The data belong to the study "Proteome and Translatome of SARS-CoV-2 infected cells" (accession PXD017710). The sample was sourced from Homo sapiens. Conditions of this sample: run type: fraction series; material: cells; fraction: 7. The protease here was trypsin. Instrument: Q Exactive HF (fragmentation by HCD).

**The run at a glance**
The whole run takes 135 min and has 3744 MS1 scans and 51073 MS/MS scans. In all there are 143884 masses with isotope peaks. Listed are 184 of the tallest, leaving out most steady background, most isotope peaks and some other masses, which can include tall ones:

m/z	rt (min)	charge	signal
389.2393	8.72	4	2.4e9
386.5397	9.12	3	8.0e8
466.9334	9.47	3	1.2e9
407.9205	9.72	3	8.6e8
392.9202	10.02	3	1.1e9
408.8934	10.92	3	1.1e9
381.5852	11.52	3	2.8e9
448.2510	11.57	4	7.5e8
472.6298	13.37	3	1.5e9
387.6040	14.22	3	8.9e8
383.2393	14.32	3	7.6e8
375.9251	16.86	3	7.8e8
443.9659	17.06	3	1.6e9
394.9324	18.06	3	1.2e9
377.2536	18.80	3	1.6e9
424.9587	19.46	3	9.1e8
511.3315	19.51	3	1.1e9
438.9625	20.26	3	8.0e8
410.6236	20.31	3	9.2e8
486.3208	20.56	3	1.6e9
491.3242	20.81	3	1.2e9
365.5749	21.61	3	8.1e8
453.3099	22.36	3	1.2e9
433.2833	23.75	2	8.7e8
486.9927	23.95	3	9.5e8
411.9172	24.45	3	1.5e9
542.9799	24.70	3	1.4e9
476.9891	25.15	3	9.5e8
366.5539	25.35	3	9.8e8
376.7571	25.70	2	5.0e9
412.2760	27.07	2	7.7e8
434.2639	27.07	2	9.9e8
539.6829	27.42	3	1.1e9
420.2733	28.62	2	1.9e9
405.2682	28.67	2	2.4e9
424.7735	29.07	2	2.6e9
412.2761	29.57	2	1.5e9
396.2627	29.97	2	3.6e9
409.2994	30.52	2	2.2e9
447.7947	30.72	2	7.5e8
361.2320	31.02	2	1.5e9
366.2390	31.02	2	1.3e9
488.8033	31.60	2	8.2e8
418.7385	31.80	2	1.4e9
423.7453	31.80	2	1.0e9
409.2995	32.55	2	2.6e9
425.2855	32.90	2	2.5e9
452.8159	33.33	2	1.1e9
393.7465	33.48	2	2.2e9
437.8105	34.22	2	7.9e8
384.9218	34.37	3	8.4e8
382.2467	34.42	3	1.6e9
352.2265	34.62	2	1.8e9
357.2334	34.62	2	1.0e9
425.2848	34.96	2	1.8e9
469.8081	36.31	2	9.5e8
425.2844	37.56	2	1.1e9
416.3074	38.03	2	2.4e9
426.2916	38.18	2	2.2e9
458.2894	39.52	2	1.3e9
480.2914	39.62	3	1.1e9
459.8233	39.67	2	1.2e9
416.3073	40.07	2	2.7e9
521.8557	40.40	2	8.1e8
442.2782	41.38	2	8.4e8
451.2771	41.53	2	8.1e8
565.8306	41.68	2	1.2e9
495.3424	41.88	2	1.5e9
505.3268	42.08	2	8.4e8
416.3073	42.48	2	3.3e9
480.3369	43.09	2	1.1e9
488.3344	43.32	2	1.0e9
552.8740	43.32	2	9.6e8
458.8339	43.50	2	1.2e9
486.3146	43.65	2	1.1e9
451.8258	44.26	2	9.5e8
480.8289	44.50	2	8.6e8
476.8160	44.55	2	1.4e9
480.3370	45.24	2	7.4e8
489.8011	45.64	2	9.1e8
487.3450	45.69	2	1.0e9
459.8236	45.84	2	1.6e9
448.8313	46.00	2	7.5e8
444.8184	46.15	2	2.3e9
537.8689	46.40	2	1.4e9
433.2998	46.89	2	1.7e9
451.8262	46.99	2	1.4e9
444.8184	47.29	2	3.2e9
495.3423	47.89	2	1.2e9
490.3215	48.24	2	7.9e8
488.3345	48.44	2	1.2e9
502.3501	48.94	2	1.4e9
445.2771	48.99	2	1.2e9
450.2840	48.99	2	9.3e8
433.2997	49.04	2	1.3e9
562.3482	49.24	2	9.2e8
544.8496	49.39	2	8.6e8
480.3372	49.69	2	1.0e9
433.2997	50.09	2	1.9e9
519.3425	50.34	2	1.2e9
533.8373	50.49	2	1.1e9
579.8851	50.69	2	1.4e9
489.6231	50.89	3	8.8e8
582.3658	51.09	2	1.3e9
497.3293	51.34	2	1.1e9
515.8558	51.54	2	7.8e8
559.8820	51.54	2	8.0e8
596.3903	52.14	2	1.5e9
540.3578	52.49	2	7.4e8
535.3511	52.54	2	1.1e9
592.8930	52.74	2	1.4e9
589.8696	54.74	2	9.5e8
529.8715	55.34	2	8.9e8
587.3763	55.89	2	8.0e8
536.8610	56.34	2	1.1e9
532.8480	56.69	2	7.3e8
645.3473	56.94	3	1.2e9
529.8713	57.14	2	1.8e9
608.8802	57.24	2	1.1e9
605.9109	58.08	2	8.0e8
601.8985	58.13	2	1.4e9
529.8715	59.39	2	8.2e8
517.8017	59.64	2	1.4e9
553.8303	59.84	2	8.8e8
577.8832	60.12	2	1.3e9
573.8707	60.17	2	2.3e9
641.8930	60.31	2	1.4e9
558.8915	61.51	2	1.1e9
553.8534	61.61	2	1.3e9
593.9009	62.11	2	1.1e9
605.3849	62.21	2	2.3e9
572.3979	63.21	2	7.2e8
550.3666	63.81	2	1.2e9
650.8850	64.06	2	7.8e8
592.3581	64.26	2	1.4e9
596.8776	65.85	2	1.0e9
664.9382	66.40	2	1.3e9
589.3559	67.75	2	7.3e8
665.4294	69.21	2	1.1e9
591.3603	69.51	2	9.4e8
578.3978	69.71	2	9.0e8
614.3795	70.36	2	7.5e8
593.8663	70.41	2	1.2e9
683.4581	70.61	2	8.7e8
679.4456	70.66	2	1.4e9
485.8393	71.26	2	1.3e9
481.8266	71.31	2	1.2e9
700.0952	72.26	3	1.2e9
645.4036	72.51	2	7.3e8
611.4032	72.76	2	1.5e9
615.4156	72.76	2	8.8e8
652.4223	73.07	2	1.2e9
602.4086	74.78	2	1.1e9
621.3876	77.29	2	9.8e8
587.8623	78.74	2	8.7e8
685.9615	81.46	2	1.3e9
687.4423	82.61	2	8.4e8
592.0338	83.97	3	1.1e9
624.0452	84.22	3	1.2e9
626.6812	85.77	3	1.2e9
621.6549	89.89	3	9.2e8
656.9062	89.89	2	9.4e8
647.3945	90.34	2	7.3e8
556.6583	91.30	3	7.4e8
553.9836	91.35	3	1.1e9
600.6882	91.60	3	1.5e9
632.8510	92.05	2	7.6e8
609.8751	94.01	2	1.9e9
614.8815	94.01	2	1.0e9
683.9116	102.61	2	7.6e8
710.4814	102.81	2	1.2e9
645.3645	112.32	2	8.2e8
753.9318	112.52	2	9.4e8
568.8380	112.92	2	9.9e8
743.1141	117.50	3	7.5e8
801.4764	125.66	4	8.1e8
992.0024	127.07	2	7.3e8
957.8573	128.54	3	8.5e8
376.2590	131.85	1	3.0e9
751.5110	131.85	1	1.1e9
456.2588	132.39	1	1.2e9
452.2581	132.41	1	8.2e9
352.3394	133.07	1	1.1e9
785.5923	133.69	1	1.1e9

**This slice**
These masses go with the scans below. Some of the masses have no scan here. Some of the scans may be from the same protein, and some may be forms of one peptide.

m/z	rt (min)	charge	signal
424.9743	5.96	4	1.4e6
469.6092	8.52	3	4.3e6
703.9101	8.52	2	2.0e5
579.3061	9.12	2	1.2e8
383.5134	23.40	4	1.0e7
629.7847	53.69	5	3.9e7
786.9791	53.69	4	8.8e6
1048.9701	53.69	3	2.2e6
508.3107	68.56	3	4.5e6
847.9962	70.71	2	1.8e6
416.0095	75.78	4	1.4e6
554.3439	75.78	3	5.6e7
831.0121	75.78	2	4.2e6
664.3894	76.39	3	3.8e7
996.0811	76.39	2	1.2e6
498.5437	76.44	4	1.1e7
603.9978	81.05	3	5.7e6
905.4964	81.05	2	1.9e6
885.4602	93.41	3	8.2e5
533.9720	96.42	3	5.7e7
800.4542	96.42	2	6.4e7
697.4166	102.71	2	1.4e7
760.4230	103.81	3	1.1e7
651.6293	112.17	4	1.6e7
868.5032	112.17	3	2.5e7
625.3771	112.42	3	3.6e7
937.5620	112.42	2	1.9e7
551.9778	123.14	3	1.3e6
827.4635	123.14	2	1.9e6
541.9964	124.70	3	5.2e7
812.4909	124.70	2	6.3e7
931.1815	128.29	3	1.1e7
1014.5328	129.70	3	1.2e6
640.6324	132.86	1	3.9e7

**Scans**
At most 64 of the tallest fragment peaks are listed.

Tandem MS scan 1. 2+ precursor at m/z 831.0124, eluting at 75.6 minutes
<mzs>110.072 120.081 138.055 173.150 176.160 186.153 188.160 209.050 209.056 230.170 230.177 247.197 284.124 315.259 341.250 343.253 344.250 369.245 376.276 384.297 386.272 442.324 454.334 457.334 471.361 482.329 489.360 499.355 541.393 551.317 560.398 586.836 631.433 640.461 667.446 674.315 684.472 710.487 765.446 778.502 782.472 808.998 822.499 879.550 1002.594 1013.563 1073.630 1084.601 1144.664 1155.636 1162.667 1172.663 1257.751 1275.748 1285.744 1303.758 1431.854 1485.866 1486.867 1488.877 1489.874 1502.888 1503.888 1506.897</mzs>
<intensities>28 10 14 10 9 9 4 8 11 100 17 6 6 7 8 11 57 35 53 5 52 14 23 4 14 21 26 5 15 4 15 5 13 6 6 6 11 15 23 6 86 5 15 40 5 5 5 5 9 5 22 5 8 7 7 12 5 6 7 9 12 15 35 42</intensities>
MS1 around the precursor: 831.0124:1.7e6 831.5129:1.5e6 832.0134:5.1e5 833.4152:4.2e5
Fragment assignments: 376.276 y1 | 489.360 y2 | 560.398 y3 | 631.433 y4 | 778.502 y5 | 879.550 y6 | 1162.667 y9 | 1275.748 y10 | 386.272 b1 | 499.355 b2 | 667.446 b4 | 782.472 b5 | 551.317 b8++ | 1172.663 b9 | 586.836 b9++ | 1285.744 b10 | 1144.664 y9-H2O | 1257.751 y10-H2O | 482.329 b2-NH3 | 765.446 b5-NH3 | 1013.563 b7-NH3 | 1084.601 b8-NH3 | 1155.636 b9-NH3 | 471.361 a2 | 822.499 precursor-NH3++ | 284.124 internal-PAD | 120.081 F immonium | 230.170 whole tag
Match: [TMT6plex]-RIPADTFAALK[TMT6plex] (0.99)

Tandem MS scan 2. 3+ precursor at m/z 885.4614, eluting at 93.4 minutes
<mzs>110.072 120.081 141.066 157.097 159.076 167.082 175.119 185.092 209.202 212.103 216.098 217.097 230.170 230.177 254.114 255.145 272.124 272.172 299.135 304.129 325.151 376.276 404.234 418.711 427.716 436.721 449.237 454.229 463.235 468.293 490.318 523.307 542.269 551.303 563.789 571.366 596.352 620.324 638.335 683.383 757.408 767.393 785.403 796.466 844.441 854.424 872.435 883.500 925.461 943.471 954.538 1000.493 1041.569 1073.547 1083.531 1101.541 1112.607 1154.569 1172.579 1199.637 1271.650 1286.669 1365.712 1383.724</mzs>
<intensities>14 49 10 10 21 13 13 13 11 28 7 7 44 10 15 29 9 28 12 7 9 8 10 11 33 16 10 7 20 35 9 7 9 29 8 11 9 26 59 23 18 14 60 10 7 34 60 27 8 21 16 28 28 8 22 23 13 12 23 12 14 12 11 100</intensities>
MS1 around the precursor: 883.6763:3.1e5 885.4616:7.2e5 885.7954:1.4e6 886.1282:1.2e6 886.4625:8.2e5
Fragment assignments: 175.119 y1 | 272.172 y2 | 468.293 y4 | 596.352 y5 | 683.383 y6 | 796.466 y7 | 883.500 y8 | 954.538 y9 | 1041.569 y10 | 1112.607 y11 | 1199.637 y12 | 1286.669 y13 | 1383.724 y14 | 404.234 b2 | 551.303 b3 | 638.335 b4 | 785.403 b5 | 872.435 b6 | 943.471 b7 | 1000.493 b8 | 1101.541 b9 | 1172.579 b10 | 1271.650 b11 | 255.145 y2-NH3 | 1365.712 y14-H2O | 620.324 b4-H2O | 767.393 b5-H2O | 854.424 b6-H2O | 925.461 b7-H2O | 1083.531 b9-H2O | 1154.569 b10-H2O | 523.307 a3 | 757.408 a5 | 844.441 a6 | 1073.547 a9 | 141.066 internal-SA-H2O | 157.097 internal-PS-CO | 159.076 internal-SA | 167.082 internal-PS-H2O | 185.092 internal-PS | 216.098 internal-SQ | 254.114 internal-PSS-H2O | 272.124 internal-PSS | 120.081 F immonium | 230.170 whole tag
Match: [TMT6plex]-SSFSFSAGTAVPSSASASLSQPVPR (0.99)

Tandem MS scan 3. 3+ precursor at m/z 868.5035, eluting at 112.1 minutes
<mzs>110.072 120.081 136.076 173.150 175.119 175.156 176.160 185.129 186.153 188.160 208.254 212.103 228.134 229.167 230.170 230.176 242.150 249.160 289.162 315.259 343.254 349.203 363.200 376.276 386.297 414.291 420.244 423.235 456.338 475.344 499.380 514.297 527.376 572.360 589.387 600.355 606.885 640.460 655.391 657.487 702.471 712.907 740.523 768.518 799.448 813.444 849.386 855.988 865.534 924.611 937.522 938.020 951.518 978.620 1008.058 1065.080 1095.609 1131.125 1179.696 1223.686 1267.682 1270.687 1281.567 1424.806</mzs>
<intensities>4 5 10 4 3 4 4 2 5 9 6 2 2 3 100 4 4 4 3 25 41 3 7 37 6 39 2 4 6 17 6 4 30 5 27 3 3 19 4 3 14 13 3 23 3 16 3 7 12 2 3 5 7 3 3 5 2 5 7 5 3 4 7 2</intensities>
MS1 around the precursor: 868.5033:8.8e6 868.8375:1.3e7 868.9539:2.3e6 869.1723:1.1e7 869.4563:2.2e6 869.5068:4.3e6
Fragment assignments: 376.276 y1 | 475.344 y2 | 589.387 y3 | 702.471 y4 | 865.534 y5 | 978.620 y6 | 1179.696 y8 | 1095.609 y17++ | 1131.125 y18++ | 343.254 b1 | 414.291 b2 | 527.376 b3 | 640.460 b4 | 768.518 b5 | 924.611 b7 | 655.391 b10++ | 1424.806 b11 | 712.907 b11++ | 813.444 b13++ | 951.518 b15++ | 1008.058 b16++ | 1065.080 b17++ | 572.360 y3-NH3 | 315.259 a1 | 386.297 a2 | 499.380 a3 | 740.523 a5 | 185.129 internal-AI | 228.134 internal-QV | 242.150 internal-LQ | 136.076 Y immonium | 230.170 whole tag
Match: [TMT6plex]-LAILQVGNRDDSNLYINVK[TMT6plex] (0.99)

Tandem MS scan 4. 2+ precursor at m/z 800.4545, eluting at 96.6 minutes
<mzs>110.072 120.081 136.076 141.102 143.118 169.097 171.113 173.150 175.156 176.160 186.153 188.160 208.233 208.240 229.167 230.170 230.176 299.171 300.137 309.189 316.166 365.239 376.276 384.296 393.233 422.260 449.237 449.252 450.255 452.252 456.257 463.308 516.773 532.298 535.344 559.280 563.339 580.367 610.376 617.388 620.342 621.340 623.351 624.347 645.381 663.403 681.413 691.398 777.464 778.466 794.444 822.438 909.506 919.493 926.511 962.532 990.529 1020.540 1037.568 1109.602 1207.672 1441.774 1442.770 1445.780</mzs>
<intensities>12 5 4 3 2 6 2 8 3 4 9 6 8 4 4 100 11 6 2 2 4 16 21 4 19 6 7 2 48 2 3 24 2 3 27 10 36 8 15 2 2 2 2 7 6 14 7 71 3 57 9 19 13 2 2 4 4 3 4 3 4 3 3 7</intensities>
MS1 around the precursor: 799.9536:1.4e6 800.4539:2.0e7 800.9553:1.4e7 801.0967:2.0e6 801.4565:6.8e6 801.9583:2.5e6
Fragment assignments: 376.276 y1 | 463.308 y2 | 610.376 y3 | 681.413 y4 | 778.466 y5 | 909.506 y6 | 1037.568 y7 | 1207.672 y9 | 393.233 b1 | 450.255 b2 | 563.339 b3 | 691.398 b4 | 822.438 b5 | 919.493 b6 | 990.529 b7 | 663.403 y4-H2O | 1020.540 y7-NH3 | 365.239 a1 | 422.260 a2 | 535.344 a3 | 794.444 a5 | 962.532 a7 | 141.102 internal-PA-CO | 143.118 internal-GI-CO | 169.097 internal-PA | 171.113 internal-GI | 299.171 internal-GIQ | 300.137 internal-MPA | 316.166 internal-PAF | 120.081 F immonium | 136.076 Y immonium | 230.170 whole tag
Match: [TMT6plex]-YGIQMPAFSK[TMT6plex] (0.99)

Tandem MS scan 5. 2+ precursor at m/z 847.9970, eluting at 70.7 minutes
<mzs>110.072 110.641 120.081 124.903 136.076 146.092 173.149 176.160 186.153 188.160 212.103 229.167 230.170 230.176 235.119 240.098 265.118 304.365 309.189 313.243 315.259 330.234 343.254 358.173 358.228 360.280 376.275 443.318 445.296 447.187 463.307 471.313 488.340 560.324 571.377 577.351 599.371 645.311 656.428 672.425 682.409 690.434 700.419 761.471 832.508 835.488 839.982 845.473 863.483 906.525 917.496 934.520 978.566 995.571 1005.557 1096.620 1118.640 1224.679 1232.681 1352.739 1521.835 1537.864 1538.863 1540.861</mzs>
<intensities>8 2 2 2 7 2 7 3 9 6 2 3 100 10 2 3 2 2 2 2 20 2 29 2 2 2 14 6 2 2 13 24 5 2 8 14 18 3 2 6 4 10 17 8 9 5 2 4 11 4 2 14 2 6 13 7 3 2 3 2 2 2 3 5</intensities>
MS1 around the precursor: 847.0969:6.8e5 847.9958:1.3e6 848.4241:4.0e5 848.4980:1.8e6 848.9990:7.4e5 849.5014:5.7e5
Fragment assignments: 376.275 y1 | 463.307 y2 | 577.351 y3 | 690.434 y4 | 761.471 y5 | 832.508 y6 | 995.571 y7 | 1096.620 y8 | 1224.679 y9 | 1352.739 y10 | 343.254 b1 | 471.313 b2 | 599.371 b3 | 700.419 b4 | 863.483 b5 | 934.520 b6 | 1005.557 b7 | 1118.640 b8 | 1232.681 b9 | 445.296 y2-H2O | 560.324 y3-NH3 | 672.425 y4-H2O | 682.409 b4-H2O | 845.473 b5-H2O | 917.496 b6-NH3 | 315.259 a1 | 443.318 a2 | 571.377 a3 | 835.488 a5 | 906.525 a6 | 265.118 internal-TY | 358.173 internal-QQT | 136.076 Y immonium | 230.170 whole tag
Match: [TMT6plex]-LQQTYAALNSK[TMT6plex] (0.99)

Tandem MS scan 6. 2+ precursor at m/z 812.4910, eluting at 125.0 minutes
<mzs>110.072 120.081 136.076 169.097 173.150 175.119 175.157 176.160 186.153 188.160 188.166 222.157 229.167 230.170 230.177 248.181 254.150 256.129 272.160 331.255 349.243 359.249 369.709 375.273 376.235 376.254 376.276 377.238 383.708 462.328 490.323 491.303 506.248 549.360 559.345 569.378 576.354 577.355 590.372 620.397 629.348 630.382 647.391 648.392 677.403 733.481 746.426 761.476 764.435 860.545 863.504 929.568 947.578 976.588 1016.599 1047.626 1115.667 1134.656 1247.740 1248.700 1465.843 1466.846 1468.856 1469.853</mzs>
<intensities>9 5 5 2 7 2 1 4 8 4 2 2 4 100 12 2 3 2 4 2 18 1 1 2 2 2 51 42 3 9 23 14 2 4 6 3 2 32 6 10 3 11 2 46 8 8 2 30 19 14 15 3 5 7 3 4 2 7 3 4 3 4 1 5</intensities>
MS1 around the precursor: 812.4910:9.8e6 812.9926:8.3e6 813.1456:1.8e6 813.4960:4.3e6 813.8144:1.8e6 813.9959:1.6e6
Fragment assignments: 376.276 y1 | 491.303 y2 | 590.372 y3 | 677.403 y4 | 764.435 y5 | 863.504 y6 | 976.588 y7 | 1047.626 y8 | 1134.656 y9 | 1247.740 y10 | 377.238 b1 | 490.323 b2 | 577.355 b3 | 648.392 b4 | 761.476 b5 | 860.545 b6 | 947.578 b7 | 1248.700 b10 | 359.249 y1-NH3 | 746.426 y5-H2O | 559.345 b3-H2O | 630.382 b4-H2O | 929.568 b7-H2O | 1016.599 b8-H2O | 1115.667 b9-H2O | 349.243 a1 | 462.328 a2 | 549.360 a3 | 620.397 a4 | 733.481 a5 | 254.150 internal-LSA-H2O | 272.160 internal-LSA | 120.081 F immonium | 230.170 whole tag
Match: [TMT6plex]-FLSAIVSSVDK[TMT6plex] (0.99)

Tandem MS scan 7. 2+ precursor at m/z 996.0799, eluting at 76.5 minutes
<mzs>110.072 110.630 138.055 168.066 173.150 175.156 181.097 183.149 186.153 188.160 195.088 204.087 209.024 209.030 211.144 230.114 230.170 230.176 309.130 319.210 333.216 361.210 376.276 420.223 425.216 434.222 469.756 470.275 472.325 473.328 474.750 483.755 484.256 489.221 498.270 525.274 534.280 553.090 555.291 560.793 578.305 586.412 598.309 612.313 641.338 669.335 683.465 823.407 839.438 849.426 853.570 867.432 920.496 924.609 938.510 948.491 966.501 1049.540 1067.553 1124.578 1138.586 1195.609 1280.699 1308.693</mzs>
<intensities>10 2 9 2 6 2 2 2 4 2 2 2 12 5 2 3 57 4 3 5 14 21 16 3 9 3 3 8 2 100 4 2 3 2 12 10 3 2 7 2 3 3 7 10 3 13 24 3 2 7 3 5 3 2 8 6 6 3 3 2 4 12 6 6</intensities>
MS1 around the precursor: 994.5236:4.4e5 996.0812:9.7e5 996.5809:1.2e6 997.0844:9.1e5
Fragment assignments: 376.276 y1 | 473.328 y2 | 586.412 y3 | 683.465 y4 | 853.570 y6 | 924.609 y7 | 361.210 b1 | 498.270 b2 | 555.291 b3 | 612.313 b4 | 669.335 b5 | 867.432 b7 | 966.501 b8 | 483.755 b8++ | 1067.553 b9 | 534.280 b9++ | 1138.586 b10 | 1195.609 b11 | 598.309 b11++ | 1308.693 b12 | 849.426 b7-H2O | 948.491 b8-H2O | 474.750 b8-H2O++ | 1049.540 b9-H2O | 525.274 b9-H2O++ | 560.793 b10-H2O++ | 333.216 a1 | 470.275 a2 | 641.338 a5 | 839.438 a7 | 938.510 a8 | 1280.699 a12 | 183.149 internal-LP-CO | 195.088 internal-HG | 211.144 internal-LP | 230.114 internal-TAG | 309.130 internal-HGGG | 110.072 H immonium | 230.170 whole tag | 484.256 b8++ isotope
Match: [TMT6plex]-MHGGGPTVTAGLPLPK[TMT6plex] (0.99)

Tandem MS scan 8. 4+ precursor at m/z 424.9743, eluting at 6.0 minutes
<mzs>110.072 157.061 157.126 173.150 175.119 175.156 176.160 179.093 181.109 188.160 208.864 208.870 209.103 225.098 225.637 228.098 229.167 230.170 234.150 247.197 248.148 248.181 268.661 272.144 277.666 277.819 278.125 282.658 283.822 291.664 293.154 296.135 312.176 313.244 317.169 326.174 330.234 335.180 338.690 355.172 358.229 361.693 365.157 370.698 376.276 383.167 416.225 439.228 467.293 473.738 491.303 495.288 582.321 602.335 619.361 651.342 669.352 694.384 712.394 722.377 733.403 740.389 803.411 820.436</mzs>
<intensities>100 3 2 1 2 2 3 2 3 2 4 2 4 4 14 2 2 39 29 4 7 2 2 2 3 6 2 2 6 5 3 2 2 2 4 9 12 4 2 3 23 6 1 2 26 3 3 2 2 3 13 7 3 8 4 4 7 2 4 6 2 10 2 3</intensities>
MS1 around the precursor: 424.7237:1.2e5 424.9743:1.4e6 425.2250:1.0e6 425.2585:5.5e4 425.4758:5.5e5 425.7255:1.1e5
Fragment assignments: 376.276 y1 | 491.303 y2 | 619.361 y3 | 733.403 y4 | 820.436 y5 | 358.229 b1 | 495.288 b2 | 248.148 b2++ | 582.321 b3 | 291.664 b3++ | 669.352 b4 | 335.180 b4++ | 740.389 b5 | 370.698 b5++ | 439.228 b6++ | 293.154 b6+++ | 602.335 y3-NH3 | 803.411 y5-NH3 | 282.658 b3-H2O++ | 651.342 b4-H2O | 326.174 b4-H2O++ | 722.377 b5-H2O | 361.693 b5-H2O++ | 473.738 b7-H2O++ | 330.234 a1 | 467.293 a2 | 712.394 a5 | 181.109 internal-AH-CO | 209.103 internal-AH | 225.098 internal-HS | 278.125 internal-SAH-H2O | 296.135 internal-SAH | 383.167 internal-HSSA | 110.072 H immonium | 230.170 whole tag
Match: [TMT6plex]-QHSSAHSNQDK[TMT6plex] (0.99)

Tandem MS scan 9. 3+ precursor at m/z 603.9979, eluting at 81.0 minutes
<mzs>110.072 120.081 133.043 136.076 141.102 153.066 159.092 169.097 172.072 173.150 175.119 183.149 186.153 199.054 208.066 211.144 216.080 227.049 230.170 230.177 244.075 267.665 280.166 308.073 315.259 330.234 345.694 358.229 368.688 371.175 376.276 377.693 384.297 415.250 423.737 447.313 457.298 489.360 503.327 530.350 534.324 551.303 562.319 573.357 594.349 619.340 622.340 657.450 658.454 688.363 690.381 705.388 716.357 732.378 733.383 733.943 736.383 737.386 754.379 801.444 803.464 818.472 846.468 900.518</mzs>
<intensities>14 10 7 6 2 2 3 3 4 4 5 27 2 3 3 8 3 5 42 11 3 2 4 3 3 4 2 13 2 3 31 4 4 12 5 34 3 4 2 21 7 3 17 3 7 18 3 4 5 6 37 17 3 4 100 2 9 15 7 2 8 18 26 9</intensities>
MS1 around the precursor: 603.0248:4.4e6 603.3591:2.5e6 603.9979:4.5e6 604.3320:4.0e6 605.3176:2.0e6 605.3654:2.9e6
Fragment assignments: 376.276 y1 | 447.313 y2 | 594.349 y3 | 754.379 y4 | 377.693 y4++ | 358.229 b1 | 415.250 b2 | 562.319 b3 | 619.340 b4 | 733.383 b5 | 846.468 b6 | 530.350 y3-CH4SO | 690.381 y4-CH4SO | 345.694 y4-CH4SO++ | 803.464 y5-CH4SO | 900.518 y6-CH4SO | 716.357 b5-NH3 | 330.234 a1 | 534.324 a3 | 705.388 a5 | 818.472 a6 | 172.072 internal-GN | 183.149 internal-LP-CO | 211.144 internal-LP | 308.073 internal-C[Carbamidomethyl]M[Oxidation] | 371.175 internal-PIC[Carbamidomethyl] | 120.081 F immonium | 133.043 C(cam) immonium | 230.170 whole tag
Match: [TMT6plex]-QGFGNLPIC[Carbamidomethyl]M[Oxidation]AK[TMT6plex] (0.99)
Likely co-fragmented peptide: [TMT6plex]-SSFANVAAATPAIK[TMT6plex] [z=3] - 489.360 y2 | 551.303 b3 | 622.340 b4 | 657.450 y4 | 736.383 b5

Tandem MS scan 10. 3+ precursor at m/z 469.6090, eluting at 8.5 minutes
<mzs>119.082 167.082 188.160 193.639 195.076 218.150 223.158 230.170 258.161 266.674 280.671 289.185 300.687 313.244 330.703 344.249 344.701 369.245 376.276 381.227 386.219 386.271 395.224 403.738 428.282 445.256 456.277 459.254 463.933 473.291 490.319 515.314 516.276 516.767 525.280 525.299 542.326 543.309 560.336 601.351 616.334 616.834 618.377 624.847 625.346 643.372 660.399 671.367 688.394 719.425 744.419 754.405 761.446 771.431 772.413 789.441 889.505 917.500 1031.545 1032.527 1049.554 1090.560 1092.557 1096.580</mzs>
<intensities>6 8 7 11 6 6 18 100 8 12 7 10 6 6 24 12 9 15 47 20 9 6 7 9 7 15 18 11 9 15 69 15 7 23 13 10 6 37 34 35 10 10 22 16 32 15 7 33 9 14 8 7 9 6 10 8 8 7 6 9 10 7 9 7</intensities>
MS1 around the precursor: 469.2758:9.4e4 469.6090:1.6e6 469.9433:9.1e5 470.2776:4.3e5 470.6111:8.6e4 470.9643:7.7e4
Fragment assignments: 376.276 y1 | 490.319 y2 | 618.377 y3 | 719.425 y4 | 386.271 b1 | 193.639 b1++ | 560.336 b3 | 280.671 b3++ | 688.394 b4 | 344.701 b4++ | 789.441 b5 | 395.224 b5++ | 917.500 b6 | 459.254 b6++ | 1031.545 b7 | 516.276 b7++ | 473.291 y2-NH3 | 601.351 y3-NH3 | 456.277 b2-NH3 | 542.326 b3-H2O | 543.309 b3-NH3 | 671.367 b4-NH3 | 771.431 b5-H2O | 772.413 b5-NH3 | 386.219 b5-H2O++ | 660.399 a4 | 761.446 a5 | 889.505 a6 | 463.933 precursor-NH3+++ | 230.170 whole tag
Match: [TMT6plex]-RSSQTQNK[TMT6plex] (0.99)

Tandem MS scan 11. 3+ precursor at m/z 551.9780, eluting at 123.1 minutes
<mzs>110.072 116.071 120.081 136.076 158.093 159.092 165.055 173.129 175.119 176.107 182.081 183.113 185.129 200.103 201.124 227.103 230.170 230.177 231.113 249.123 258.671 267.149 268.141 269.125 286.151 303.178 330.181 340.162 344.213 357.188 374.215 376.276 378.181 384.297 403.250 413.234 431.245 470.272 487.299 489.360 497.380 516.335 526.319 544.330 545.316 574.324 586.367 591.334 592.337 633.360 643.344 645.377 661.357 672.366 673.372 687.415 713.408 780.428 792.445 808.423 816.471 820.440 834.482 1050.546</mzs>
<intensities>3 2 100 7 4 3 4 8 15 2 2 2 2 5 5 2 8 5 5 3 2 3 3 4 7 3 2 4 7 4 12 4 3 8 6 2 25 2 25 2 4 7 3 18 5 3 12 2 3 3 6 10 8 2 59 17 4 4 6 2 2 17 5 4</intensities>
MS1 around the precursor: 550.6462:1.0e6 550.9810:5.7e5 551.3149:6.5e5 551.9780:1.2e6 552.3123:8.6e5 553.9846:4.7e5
Fragment assignments: 175.119 y1 | 303.178 y2 | 374.215 y3 | 487.299 y4 | 586.367 y5 | 687.415 y6 | 834.482 y7 | 344.213 b1 | 431.245 b2 | 544.330 b3 | 673.372 b4 | 820.440 b5 | 158.093 y1-NH3 | 286.151 y2-NH3 | 357.188 y3-NH3 | 470.272 y4-NH3 | 816.471 y7-H2O | 413.234 b2-H2O | 526.319 b3-H2O | 1050.546 b7-H2O | 403.250 a2 | 516.335 a3 | 645.377 a4 | 792.445 a5 | 173.129 internal-SL-CO | 183.113 internal-SL-H2O | 185.129 internal-LA | 200.103 internal-AQ | 201.124 internal-SL | 231.113 internal-FT-H2O | 249.123 internal-FT | 120.081 F immonium | 230.170 whole tag
Match: [TMT6plex]-NSLEFFTVLAQR (0.99)

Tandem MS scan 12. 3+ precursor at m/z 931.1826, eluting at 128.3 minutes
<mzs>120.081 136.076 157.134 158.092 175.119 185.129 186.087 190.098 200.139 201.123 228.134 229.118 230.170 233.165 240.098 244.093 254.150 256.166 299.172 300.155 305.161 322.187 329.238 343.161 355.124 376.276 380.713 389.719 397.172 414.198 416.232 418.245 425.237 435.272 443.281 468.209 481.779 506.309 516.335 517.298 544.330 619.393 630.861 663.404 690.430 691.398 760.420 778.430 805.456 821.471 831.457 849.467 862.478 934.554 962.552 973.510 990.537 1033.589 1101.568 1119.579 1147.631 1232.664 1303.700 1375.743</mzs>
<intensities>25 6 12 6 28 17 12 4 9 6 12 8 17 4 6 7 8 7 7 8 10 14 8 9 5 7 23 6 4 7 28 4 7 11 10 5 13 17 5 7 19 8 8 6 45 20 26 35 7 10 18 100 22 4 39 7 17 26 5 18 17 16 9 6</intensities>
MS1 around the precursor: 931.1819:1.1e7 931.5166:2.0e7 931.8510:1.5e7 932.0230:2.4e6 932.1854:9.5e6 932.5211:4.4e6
Fragment assignments: 175.119 y1 | 322.187 y2 | 435.272 y3 | 506.309 y4 | 619.393 y5 | 690.430 y6 | 805.456 y7 | 862.478 y8 | 990.537 y9 | 1119.579 y10 | 1232.664 y11 | 1303.700 y12 | 329.238 b1 | 443.281 b2 | 544.330 b3 | 691.398 b4 | 778.430 b5 | 849.467 b6 | 962.552 b7 | 1033.589 b8 | 1147.631 b9 | 1375.743 b11 | 158.092 y1-NH3 | 305.161 y2-NH3 | 418.245 y3-NH3 | 973.510 y9-NH3 | 1101.568 y10-H2O | 760.420 b5-H2O | 831.457 b6-H2O | 516.335 a3 | 663.404 a4 | 821.471 a6 | 934.554 a7 | 157.134 internal-AL-CO | 185.129 internal-AL | 186.087 internal-AN | 200.139 internal-NI-CO | 201.123 internal-ID-CO | 228.134 internal-NI | 229.118 internal-ID | 244.093 internal-GDA | 256.166 internal-ALA | 299.172 internal-LAN | 300.155 internal-DLA | 343.161 internal-NID | 414.198 internal-ANID | 120.081 F immonium | 230.170 whole tag
Match: [TMT6plex]-VNTFSALANIDLALEQGDALALFR (0.99)

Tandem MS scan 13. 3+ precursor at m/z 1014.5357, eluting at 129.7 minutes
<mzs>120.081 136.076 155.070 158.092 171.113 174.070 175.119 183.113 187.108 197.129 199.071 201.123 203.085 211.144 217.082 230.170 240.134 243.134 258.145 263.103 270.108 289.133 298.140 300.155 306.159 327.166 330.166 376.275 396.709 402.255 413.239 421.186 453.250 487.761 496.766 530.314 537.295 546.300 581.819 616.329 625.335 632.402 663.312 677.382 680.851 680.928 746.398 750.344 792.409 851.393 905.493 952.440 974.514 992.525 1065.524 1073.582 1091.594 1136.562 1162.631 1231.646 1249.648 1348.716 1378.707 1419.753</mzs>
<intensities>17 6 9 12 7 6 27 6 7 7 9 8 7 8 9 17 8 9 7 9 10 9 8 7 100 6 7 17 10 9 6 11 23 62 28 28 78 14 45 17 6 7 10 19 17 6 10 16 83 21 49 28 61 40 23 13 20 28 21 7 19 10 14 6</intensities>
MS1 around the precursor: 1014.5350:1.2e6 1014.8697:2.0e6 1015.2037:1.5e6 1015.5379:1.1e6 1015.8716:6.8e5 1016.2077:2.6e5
Fragment assignments: 175.119 y1 | 306.159 y2 | 421.186 y3 | 663.312 y5 | 750.344 y6 | 851.393 y7 | 952.440 y8 | 1065.524 y9 | 1136.562 y10 | 1348.716 y12 | 1419.753 y13 | 402.255 b2 | 530.314 b3 | 677.382 b4 | 792.409 b5 | 905.493 b6 | 992.525 b7 | 1091.594 b8 | 1162.631 b9 | 1378.707 b11 | 158.092 y1-NH3 | 289.133 y2-NH3 | 974.514 b7-H2O | 1073.582 b8-H2O | 1231.646 b10-H2O | 171.113 internal-VA | 183.113 internal-IS-H2O | 187.108 internal-SV | 199.071 internal-SE-H2O | 201.123 internal-IS | 203.085 internal-MA | 217.082 internal-SE | 240.134 internal-SVA-H2O | 243.134 internal-EI | 258.145 internal-SVA | 263.103 internal-FD | 330.166 internal-SEI | 120.081 F immonium | 230.170 whole tag
Match: [TMT6plex]-TAQFDISVASEIMAVLALTTSLEDMR (0.99)

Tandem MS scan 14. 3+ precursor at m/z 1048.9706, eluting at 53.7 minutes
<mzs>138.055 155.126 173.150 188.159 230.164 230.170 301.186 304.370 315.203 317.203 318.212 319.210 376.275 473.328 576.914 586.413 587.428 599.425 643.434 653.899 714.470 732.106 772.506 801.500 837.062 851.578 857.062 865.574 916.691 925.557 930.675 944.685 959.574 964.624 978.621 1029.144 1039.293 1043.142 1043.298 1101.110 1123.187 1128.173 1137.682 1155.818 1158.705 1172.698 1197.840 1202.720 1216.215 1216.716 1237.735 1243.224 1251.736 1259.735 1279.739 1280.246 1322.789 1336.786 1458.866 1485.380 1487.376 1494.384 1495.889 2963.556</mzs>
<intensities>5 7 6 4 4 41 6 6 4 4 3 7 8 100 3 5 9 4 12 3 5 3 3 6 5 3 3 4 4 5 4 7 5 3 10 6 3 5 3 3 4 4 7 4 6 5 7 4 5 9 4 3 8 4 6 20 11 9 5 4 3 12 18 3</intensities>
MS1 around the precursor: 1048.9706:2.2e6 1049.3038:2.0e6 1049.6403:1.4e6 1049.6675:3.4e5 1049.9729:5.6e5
Fragment assignments: 376.275 y1 | 473.328 y2 | 586.413 y3 | 643.434 y4 | 714.470 y5 | 801.500 y6 | 959.574 y8 | 1101.110 y20++ | 1279.739 y21++ | 587.428 b1 | 944.685 b2 | 1197.840 b4 | 599.425 b4++ | 837.062 b9++ | 865.574 b10++ | 978.621 b12++ | 1043.142 b13++ | 1172.698 b16++ | 1216.215 b17++ | 1251.736 b18++ | 1280.246 b19++ | 1336.786 b20++ | 857.062 b10-NH3++ | 1128.173 b15-H2O++ | 1243.224 b18-NH3++ | 916.691 a2 | 1043.298 precursor-NH3+++ | 230.170 whole tag | 1216.716 b17++ isotope
Match: [TMT6plex]-K[TMT6plex]K[TMT6plex]PRPPPALGPEETSASAGLPK[TMT6plex] (0.99)

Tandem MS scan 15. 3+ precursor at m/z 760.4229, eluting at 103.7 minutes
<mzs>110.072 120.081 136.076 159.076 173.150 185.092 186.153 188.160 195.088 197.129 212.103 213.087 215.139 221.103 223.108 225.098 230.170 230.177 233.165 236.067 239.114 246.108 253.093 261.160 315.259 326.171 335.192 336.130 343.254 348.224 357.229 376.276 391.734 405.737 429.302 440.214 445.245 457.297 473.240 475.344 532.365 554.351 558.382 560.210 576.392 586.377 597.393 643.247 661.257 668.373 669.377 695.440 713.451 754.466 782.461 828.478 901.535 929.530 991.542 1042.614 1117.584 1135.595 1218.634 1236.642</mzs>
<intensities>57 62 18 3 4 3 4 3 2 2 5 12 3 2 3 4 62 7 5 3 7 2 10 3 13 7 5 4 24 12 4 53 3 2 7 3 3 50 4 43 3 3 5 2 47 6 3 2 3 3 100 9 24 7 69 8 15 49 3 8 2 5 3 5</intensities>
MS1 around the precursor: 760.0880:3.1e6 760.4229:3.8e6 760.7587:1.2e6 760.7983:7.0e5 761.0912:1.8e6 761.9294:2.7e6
Fragment assignments: no assignments
Match: unassigned

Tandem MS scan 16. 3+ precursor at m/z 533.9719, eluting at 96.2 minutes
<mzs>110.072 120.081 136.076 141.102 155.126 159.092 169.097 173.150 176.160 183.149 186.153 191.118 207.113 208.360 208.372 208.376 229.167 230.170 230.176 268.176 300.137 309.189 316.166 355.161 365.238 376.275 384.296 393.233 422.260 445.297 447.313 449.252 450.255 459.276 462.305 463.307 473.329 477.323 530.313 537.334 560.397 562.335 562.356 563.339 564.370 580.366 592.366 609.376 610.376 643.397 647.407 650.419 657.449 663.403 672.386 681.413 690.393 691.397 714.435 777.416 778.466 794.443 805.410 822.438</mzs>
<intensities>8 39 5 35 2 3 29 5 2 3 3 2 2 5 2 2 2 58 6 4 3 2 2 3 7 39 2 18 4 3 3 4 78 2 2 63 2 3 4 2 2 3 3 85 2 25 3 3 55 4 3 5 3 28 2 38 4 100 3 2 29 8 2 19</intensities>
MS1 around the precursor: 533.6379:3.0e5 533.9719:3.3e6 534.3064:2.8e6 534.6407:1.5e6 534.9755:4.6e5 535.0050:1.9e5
The same neutral mass as scan 4, in a different charge state and at about the same time. Shared peaks include scan 4's b3, b4, b5, y1, y2, y3, y4 and y5.
Fragment assignments: 376.275 y1 | 463.307 y2 | 610.376 y3 | 681.413 y4 | 778.466 y5 | 393.233 b1 | 450.255 b2 | 563.339 b3 | 691.397 b4 | 822.438 b5 | 445.297 y2-H2O | 592.366 y3-H2O | 663.403 y4-H2O | 805.410 b5-NH3 | 365.238 a1 | 422.260 a2 | 794.443 a5 | 141.102 internal-PA-CO | 169.097 internal-PA | 300.137 internal-MPA | 316.166 internal-PAF | 120.081 F immonium | 136.076 Y immonium | 230.170 whole tag
Match: [TMT6plex]-YGIQMPAFSK[TMT6plex] (0.99)

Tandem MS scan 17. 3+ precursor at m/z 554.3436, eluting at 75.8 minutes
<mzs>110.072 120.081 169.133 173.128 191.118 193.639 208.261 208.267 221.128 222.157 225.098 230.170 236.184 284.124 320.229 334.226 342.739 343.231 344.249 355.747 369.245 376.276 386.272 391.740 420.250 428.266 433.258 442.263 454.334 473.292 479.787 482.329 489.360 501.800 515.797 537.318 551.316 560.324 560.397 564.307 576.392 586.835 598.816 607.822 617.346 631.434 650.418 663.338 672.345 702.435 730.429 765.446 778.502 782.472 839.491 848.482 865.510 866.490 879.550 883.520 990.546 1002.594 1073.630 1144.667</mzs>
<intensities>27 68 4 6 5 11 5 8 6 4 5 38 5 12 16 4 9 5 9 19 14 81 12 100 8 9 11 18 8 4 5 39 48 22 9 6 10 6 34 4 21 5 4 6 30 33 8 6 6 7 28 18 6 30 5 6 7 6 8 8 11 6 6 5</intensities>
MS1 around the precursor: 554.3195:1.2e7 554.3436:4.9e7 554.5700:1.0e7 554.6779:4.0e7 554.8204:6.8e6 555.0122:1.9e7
Same neutral mass as scan 1, in a different charge state and at about the same time. Shared peaks include that scan's b8++, b9++, y1, y2, y3, y4, y5 and y6.
Fragment assignments: 376.276 y1 | 489.360 y2 | 560.397 y3 | 631.434 y4 | 778.502 y5 | 879.550 y6 | 386.272 b1 | 193.639 b1++ | 334.226 b4++ | 782.472 b5 | 391.740 b5++ | 883.520 b6 | 442.263 b6++ | 515.797 b7++ | 551.316 b8++ | 586.835 b9++ | 482.329 b2-NH3 | 650.418 b4-NH3 | 765.446 b5-NH3 | 865.510 b6-H2O | 866.490 b6-NH3 | 433.258 b6-H2O++ | 284.124 internal-PAD | 120.081 F immonium | 230.170 whole tag
Match: [TMT6plex]-RIPADTFAALK[TMT6plex] (0.99)

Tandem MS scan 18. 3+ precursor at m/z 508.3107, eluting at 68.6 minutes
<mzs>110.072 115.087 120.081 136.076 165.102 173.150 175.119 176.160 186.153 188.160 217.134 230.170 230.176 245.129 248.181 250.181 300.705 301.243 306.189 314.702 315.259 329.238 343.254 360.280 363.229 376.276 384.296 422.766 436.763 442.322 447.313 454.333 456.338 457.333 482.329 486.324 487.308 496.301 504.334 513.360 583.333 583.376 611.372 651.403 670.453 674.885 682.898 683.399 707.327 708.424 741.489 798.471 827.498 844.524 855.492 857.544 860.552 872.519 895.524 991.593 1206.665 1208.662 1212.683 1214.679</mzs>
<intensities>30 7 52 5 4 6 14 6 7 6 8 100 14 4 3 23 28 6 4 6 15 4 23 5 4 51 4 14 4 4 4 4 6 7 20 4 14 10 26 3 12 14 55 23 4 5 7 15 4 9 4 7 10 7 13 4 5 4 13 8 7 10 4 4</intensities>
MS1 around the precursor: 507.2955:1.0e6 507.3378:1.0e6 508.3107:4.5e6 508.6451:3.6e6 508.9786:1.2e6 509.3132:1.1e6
Fragment assignments: 376.276 y1 | 504.334 y2 | 651.403 y3 | 798.471 y4 | 895.524 y5 | 343.254 b1 | 250.181 b2++ | 314.702 b3++ | 363.229 b4++ | 872.519 b5 | 436.763 b5++ | 486.324 y2-H2O | 487.308 y2-NH3 | 482.329 b2-NH3 | 611.372 b3-NH3 | 306.189 b3-NH3++ | 708.424 b4-NH3 | 855.492 b5-NH3 | 315.259 a1 | 844.524 a5 | 217.134 internal-PF-CO | 245.129 internal-PF | 120.081 F immonium | 230.170 whole tag
Match: [TMT6plex]-LRQ[Deamidated]PFFQK[TMT6plex] (0.99)

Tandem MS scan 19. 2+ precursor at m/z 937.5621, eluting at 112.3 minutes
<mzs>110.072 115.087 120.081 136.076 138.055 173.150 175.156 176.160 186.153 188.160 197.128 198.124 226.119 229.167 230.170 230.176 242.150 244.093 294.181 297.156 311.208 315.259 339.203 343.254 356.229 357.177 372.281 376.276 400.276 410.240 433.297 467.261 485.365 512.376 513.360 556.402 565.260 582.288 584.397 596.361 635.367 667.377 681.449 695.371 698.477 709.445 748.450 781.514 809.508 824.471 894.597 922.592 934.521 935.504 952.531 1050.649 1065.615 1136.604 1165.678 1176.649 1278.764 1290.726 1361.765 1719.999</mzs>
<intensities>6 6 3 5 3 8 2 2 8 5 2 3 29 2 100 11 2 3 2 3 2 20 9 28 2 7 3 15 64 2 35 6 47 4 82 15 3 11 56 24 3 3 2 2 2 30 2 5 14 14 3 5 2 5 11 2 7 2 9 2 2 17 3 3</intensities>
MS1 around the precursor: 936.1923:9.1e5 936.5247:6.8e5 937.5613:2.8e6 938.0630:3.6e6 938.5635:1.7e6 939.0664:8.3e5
Fragment assignments: 376.276 y1 | 433.297 y2 | 596.361 y3 | 709.445 y4 | 824.471 y5 | 952.531 y6 | 1065.615 y7 | 1290.726 y9 | 1361.765 y10 | 343.254 b1 | 400.276 b2 | 513.360 b3 | 584.397 b4 | 681.449 b5 | 809.508 b6 | 922.592 b7 | 1050.649 b8 | 1165.678 b9 | 1278.764 b10 | 934.521 y6-H2O | 935.504 y6-NH3 | 1176.649 y8-NH3 | 315.259 a1 | 372.281 a2 | 485.365 a3 | 556.402 a4 | 781.514 a6 | 894.597 a7 | 198.124 internal-PQ-CO | 226.119 internal-PQ | 242.150 internal-QI | 244.093 internal-QD | 297.156 internal-APQ | 339.203 internal-PQI | 357.177 internal-IQD | 410.240 internal-LAPQ | 467.261 internal-PQIQ | 582.288 internal-PQIQD | 695.371 internal-PQIQDL | 136.076 Y immonium | 230.170 whole tag
Match: [TMT6plex]-LGLAPQIQDLYGK[TMT6plex] (0.99)

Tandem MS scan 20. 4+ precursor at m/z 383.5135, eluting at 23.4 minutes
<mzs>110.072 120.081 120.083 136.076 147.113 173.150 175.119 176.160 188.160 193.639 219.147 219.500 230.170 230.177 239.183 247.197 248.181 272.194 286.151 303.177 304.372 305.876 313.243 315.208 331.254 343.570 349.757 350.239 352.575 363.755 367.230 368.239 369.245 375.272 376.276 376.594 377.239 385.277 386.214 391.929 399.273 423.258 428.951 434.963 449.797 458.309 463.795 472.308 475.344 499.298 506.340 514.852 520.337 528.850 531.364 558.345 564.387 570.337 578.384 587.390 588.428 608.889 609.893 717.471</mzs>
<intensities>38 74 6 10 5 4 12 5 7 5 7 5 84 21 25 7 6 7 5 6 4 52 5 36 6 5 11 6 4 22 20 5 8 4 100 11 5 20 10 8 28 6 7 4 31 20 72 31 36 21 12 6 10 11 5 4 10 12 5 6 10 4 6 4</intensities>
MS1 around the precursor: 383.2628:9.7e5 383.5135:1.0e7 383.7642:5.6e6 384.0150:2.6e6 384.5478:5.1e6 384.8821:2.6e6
Fragment assignments: 376.276 y1 | 475.344 y2 | 588.428 y3 | 717.471 y4 | 193.639 b1++ | 272.194 b3+++ | 472.308 b4++ | 315.208 b4+++ | 528.850 b5++ | 578.384 b6++ | 564.387 y6-H2O++ | 363.755 b2-NH3++ | 399.273 b3-NH3++ | 463.795 b4-NH3++ | 520.337 b5-NH3++ | 558.345 internal-K[TMT6plex]AE | 230.170 whole tag
Match: [TMT6plex]-RK[TMT6plex]AELVK[TMT6plex] (0.75); else something else (0.25)

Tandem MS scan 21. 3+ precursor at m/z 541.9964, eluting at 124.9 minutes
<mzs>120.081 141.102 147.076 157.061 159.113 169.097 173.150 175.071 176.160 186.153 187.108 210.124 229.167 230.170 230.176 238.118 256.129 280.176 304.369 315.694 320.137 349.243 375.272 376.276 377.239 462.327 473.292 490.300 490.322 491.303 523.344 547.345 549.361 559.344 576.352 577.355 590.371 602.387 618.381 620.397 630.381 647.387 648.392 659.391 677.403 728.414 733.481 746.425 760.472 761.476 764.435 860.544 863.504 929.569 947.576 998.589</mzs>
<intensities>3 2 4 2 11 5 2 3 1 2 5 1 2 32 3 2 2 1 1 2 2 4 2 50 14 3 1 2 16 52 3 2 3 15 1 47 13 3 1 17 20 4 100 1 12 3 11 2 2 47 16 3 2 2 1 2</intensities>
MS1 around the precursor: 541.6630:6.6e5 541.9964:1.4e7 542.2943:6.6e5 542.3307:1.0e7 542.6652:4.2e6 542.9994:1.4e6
Same neutral mass as scan 6, in a different charge state and at about the same time. The peaks in common include scan 6's b6, b7, y1, y2, y3, y4, y5 and y6.
Fragment assignments: 376.276 y1 | 491.303 y2 | 590.371 y3 | 677.403 y4 | 764.435 y5 | 863.504 y6 | 377.239 b1 | 490.322 b2 | 577.355 b3 | 648.392 b4 | 761.476 b5 | 860.544 b6 | 947.576 b7 | 473.292 y2-H2O | 659.391 y4-H2O | 746.425 y5-H2O | 559.344 b3-H2O | 630.381 b4-H2O | 929.569 b7-H2O | 349.243 a1 | 462.327 a2 | 549.361 a3 | 620.397 a4 | 733.481 a5 | 147.076 internal-SS-CO | 157.061 internal-SS-H2O | 159.113 internal-VS-CO | 169.097 internal-VS-H2O | 175.071 internal-SS | 187.108 internal-VS | 120.081 F immonium | 230.170 whole tag
Match: [TMT6plex]-FLSAIVSSVDK[TMT6plex] (0.99)

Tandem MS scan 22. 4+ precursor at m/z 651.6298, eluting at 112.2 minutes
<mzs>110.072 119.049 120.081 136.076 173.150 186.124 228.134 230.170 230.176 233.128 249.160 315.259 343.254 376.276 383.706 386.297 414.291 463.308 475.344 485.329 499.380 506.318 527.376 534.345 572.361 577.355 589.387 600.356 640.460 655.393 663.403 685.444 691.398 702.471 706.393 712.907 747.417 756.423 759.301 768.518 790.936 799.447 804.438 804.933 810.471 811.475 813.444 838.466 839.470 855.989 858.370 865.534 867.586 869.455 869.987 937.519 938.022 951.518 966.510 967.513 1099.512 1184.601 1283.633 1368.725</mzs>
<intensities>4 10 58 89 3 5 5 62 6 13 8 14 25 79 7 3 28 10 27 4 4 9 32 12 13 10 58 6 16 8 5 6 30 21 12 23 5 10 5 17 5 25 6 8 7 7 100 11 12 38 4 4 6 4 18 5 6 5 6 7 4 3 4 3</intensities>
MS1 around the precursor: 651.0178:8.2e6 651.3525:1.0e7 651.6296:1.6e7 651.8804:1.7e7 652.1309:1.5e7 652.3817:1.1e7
Same neutral mass as scan 3, at another charge and at about the same time. Shared peaks include scan 3's b11++, b13++, b15++, y1, y2, y3, y4 and y5.
Fragment assignments: 376.276 y1 | 475.344 y2 | 589.387 y3 | 702.471 y4 | 865.534 y5 | 343.254 b1 | 414.291 b2 | 527.376 b3 | 640.460 b4 | 768.518 b5 | 867.586 b6 | 655.393 b10++ | 712.907 b11++ | 756.423 b12++ | 813.444 b13++ | 869.987 b14++ | 951.518 b15++ | 572.361 y3-NH3 | 685.444 y4-NH3 | 747.417 b12-H2O++ | 804.438 b13-H2O++ | 804.933 b13-NH3++ | 315.259 a1 | 386.297 a2 | 499.380 a3 | 228.134 internal-QV | 136.076 Y immonium | 230.170 whole tag
Match: [TMT6plex]-LAILQVGNRDDSNLYINVK[TMT6plex] (0.99)

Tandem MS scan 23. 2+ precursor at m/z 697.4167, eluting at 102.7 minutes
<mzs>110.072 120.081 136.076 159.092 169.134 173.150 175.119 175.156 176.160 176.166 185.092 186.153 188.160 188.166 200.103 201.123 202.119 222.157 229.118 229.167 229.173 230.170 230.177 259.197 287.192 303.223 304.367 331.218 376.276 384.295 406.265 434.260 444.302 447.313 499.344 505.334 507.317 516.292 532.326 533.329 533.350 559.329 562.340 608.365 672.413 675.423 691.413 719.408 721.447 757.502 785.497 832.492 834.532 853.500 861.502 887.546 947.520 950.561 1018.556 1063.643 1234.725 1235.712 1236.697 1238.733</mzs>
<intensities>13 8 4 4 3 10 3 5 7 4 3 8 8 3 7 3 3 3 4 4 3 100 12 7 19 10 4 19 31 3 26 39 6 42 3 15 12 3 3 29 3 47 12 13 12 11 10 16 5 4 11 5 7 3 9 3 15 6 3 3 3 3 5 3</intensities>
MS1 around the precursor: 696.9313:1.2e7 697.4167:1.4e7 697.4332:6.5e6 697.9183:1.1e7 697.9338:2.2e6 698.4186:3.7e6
Fragment assignments: 376.276 y1 | 447.313 y2 | 562.340 y3 | 675.423 y4 | 861.502 y5 | 287.192 b1 | 434.260 b2 | 533.329 b3 | 719.408 b4 | 832.492 b5 | 947.520 b6 | 1018.556 b7 | 259.197 a1 | 406.265 a2 | 505.334 a3 | 691.413 a4 | 201.123 internal-LD-CO | 229.118 internal-LD | 120.081 F immonium | 159.092 W immonium | 230.170 whole tag
Match: [TMT6plex]-GFVWLDAK[TMT6plex] (0.99)
Likely co-fragmented peptide: [TMT6plex]-TLDLLTMK[TMT6plex] [z=2] - 444.302 b2 | 507.317 y2 | 559.329 b3 | 608.365 y3 | 672.413 b4 | 721.447 y4 | 785.497 b5 | 834.532 y5

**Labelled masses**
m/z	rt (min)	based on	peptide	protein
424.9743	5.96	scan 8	[TMT6plex]-QHSSAHSNQDK[TMT6plex]	RSBN1L
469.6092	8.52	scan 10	[TMT6plex]-RSSQTQNK[TMT6plex]	SET (or a close relative)
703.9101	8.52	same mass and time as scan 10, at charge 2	[TMT6plex]-RSSQTQNK[TMT6plex]	SET (or a close relative)
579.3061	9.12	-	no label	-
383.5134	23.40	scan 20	[TMT6plex]-RK[TMT6plex]AELVK[TMT6plex] (uncertain)	IQGAP1 (or a close relative), if the peptide is right
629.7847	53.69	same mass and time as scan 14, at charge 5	[TMT6plex]-K[TMT6plex]K[TMT6plex]PRPPPALGPEETSASAGLPK[TMT6plex]	SET
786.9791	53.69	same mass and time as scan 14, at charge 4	[TMT6plex]-K[TMT6plex]K[TMT6plex]PRPPPALGPEETSASAGLPK[TMT6plex]	SET
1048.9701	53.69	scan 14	[TMT6plex]-K[TMT6plex]K[TMT6plex]PRPPPALGPEETSASAGLPK[TMT6plex]	SET
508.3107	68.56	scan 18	[TMT6plex]-LRQ[Deamidated]PFFQK[TMT6plex]	SET (or a close relative)
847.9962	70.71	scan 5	[TMT6plex]-LQQTYAALNSK[TMT6plex]	IQGAP1
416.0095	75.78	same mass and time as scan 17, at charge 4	[TMT6plex]-RIPADTFAALK[TMT6plex]	IQGAP1
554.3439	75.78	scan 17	[TMT6plex]-RIPADTFAALK[TMT6plex]	IQGAP1
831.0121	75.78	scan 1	[TMT6plex]-RIPADTFAALK[TMT6plex]	IQGAP1
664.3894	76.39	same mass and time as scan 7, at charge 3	[TMT6plex]-MHGGGPTVTAGLPLPK[TMT6plex]	MTHFD1
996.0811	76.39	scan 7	[TMT6plex]-MHGGGPTVTAGLPLPK[TMT6plex]	MTHFD1
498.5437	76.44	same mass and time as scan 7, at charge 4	[TMT6plex]-MHGGGPTVTAGLPLPK[TMT6plex]	MTHFD1
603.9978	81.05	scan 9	[TMT6plex]-QGFGNLPIC[Carbamidomethyl]M[Oxidation]AK[TMT6plex]	MTHFD1 (or a close relative)
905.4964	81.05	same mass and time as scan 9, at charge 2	[TMT6plex]-QGFGNLPIC[Carbamidomethyl]M[Oxidation]AK[TMT6plex]	MTHFD1 (or a close relative)
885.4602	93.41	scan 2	[TMT6plex]-SSFSFSAGTAVPSSASASLSQPVPR	RSBN1L
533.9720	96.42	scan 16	[TMT6plex]-YGIQMPAFSK[TMT6plex]	IQGAP1
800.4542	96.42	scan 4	[TMT6plex]-YGIQMPAFSK[TMT6plex]	IQGAP1
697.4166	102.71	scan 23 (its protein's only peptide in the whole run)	[TMT6plex]-GFVWLDAK[TMT6plex]	SLC9A8 (rests on one peptide)
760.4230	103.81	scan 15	no label	-
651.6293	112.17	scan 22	[TMT6plex]-LAILQVGNRDDSNLYINVK[TMT6plex]	MTHFD1
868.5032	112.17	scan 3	[TMT6plex]-LAILQVGNRDDSNLYINVK[TMT6plex]	MTHFD1
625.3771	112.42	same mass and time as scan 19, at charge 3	[TMT6plex]-LGLAPQIQDLYGK[TMT6plex]	IQGAP1
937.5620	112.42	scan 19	[TMT6plex]-LGLAPQIQDLYGK[TMT6plex]	IQGAP1
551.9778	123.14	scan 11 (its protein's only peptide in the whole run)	[TMT6plex]-NSLEFFTVLAQR	GNL3 (rests on one peptide)
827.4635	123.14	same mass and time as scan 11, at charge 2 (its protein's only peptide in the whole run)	[TMT6plex]-NSLEFFTVLAQR	GNL3 (rests on one peptide)
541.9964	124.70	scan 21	[TMT6plex]-FLSAIVSSVDK[TMT6plex]	IQGAP1
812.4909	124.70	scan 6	[TMT6plex]-FLSAIVSSVDK[TMT6plex]	IQGAP1
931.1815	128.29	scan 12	[TMT6plex]-VNTFSALANIDLALEQGDALALFR	IQGAP1
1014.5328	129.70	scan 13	[TMT6plex]-TAQFDISVASEIMAVLALTTSLEDMR	MTHFD1
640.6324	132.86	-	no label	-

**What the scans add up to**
- Scans 1, 4, 5, 6, 12, 16, 17, 19 and 21: 6 peptides of Ras GTPase-activating-like protein IQGAP1 (IQGAP1, P46940). These scans cover residues 162-174, 192-201, 231-241, 303-326, 1145-1155 and 1506-1516 of its 1657 residues. Scan 20 may belong here too.
- Scans 2 and 8: 2 peptides of Lysine-specific demethylase RSBN1L (RSBN1L, Q6PCB5). These scans cover residues 102-126 and 829-839 of its 846 residues.
- Scans 3, 7, 9, 13 and 22: 4 peptides of C-1-tetrahydrofolate synthase, cytoplasmic (MTHFD1, P11586). These scans cover residues 38-56, 558-583, 706-721 and 855-866 of its 935 residues. 1 of the peptides could also come from a close relative.
- Scans 10, 14 and 18: 3 peptides of Protein SET (SET, Q01105). These scans cover residues 14-35, 76-83 and 182-189 of its 290 residues. 2 of the peptides could also come from a close relative.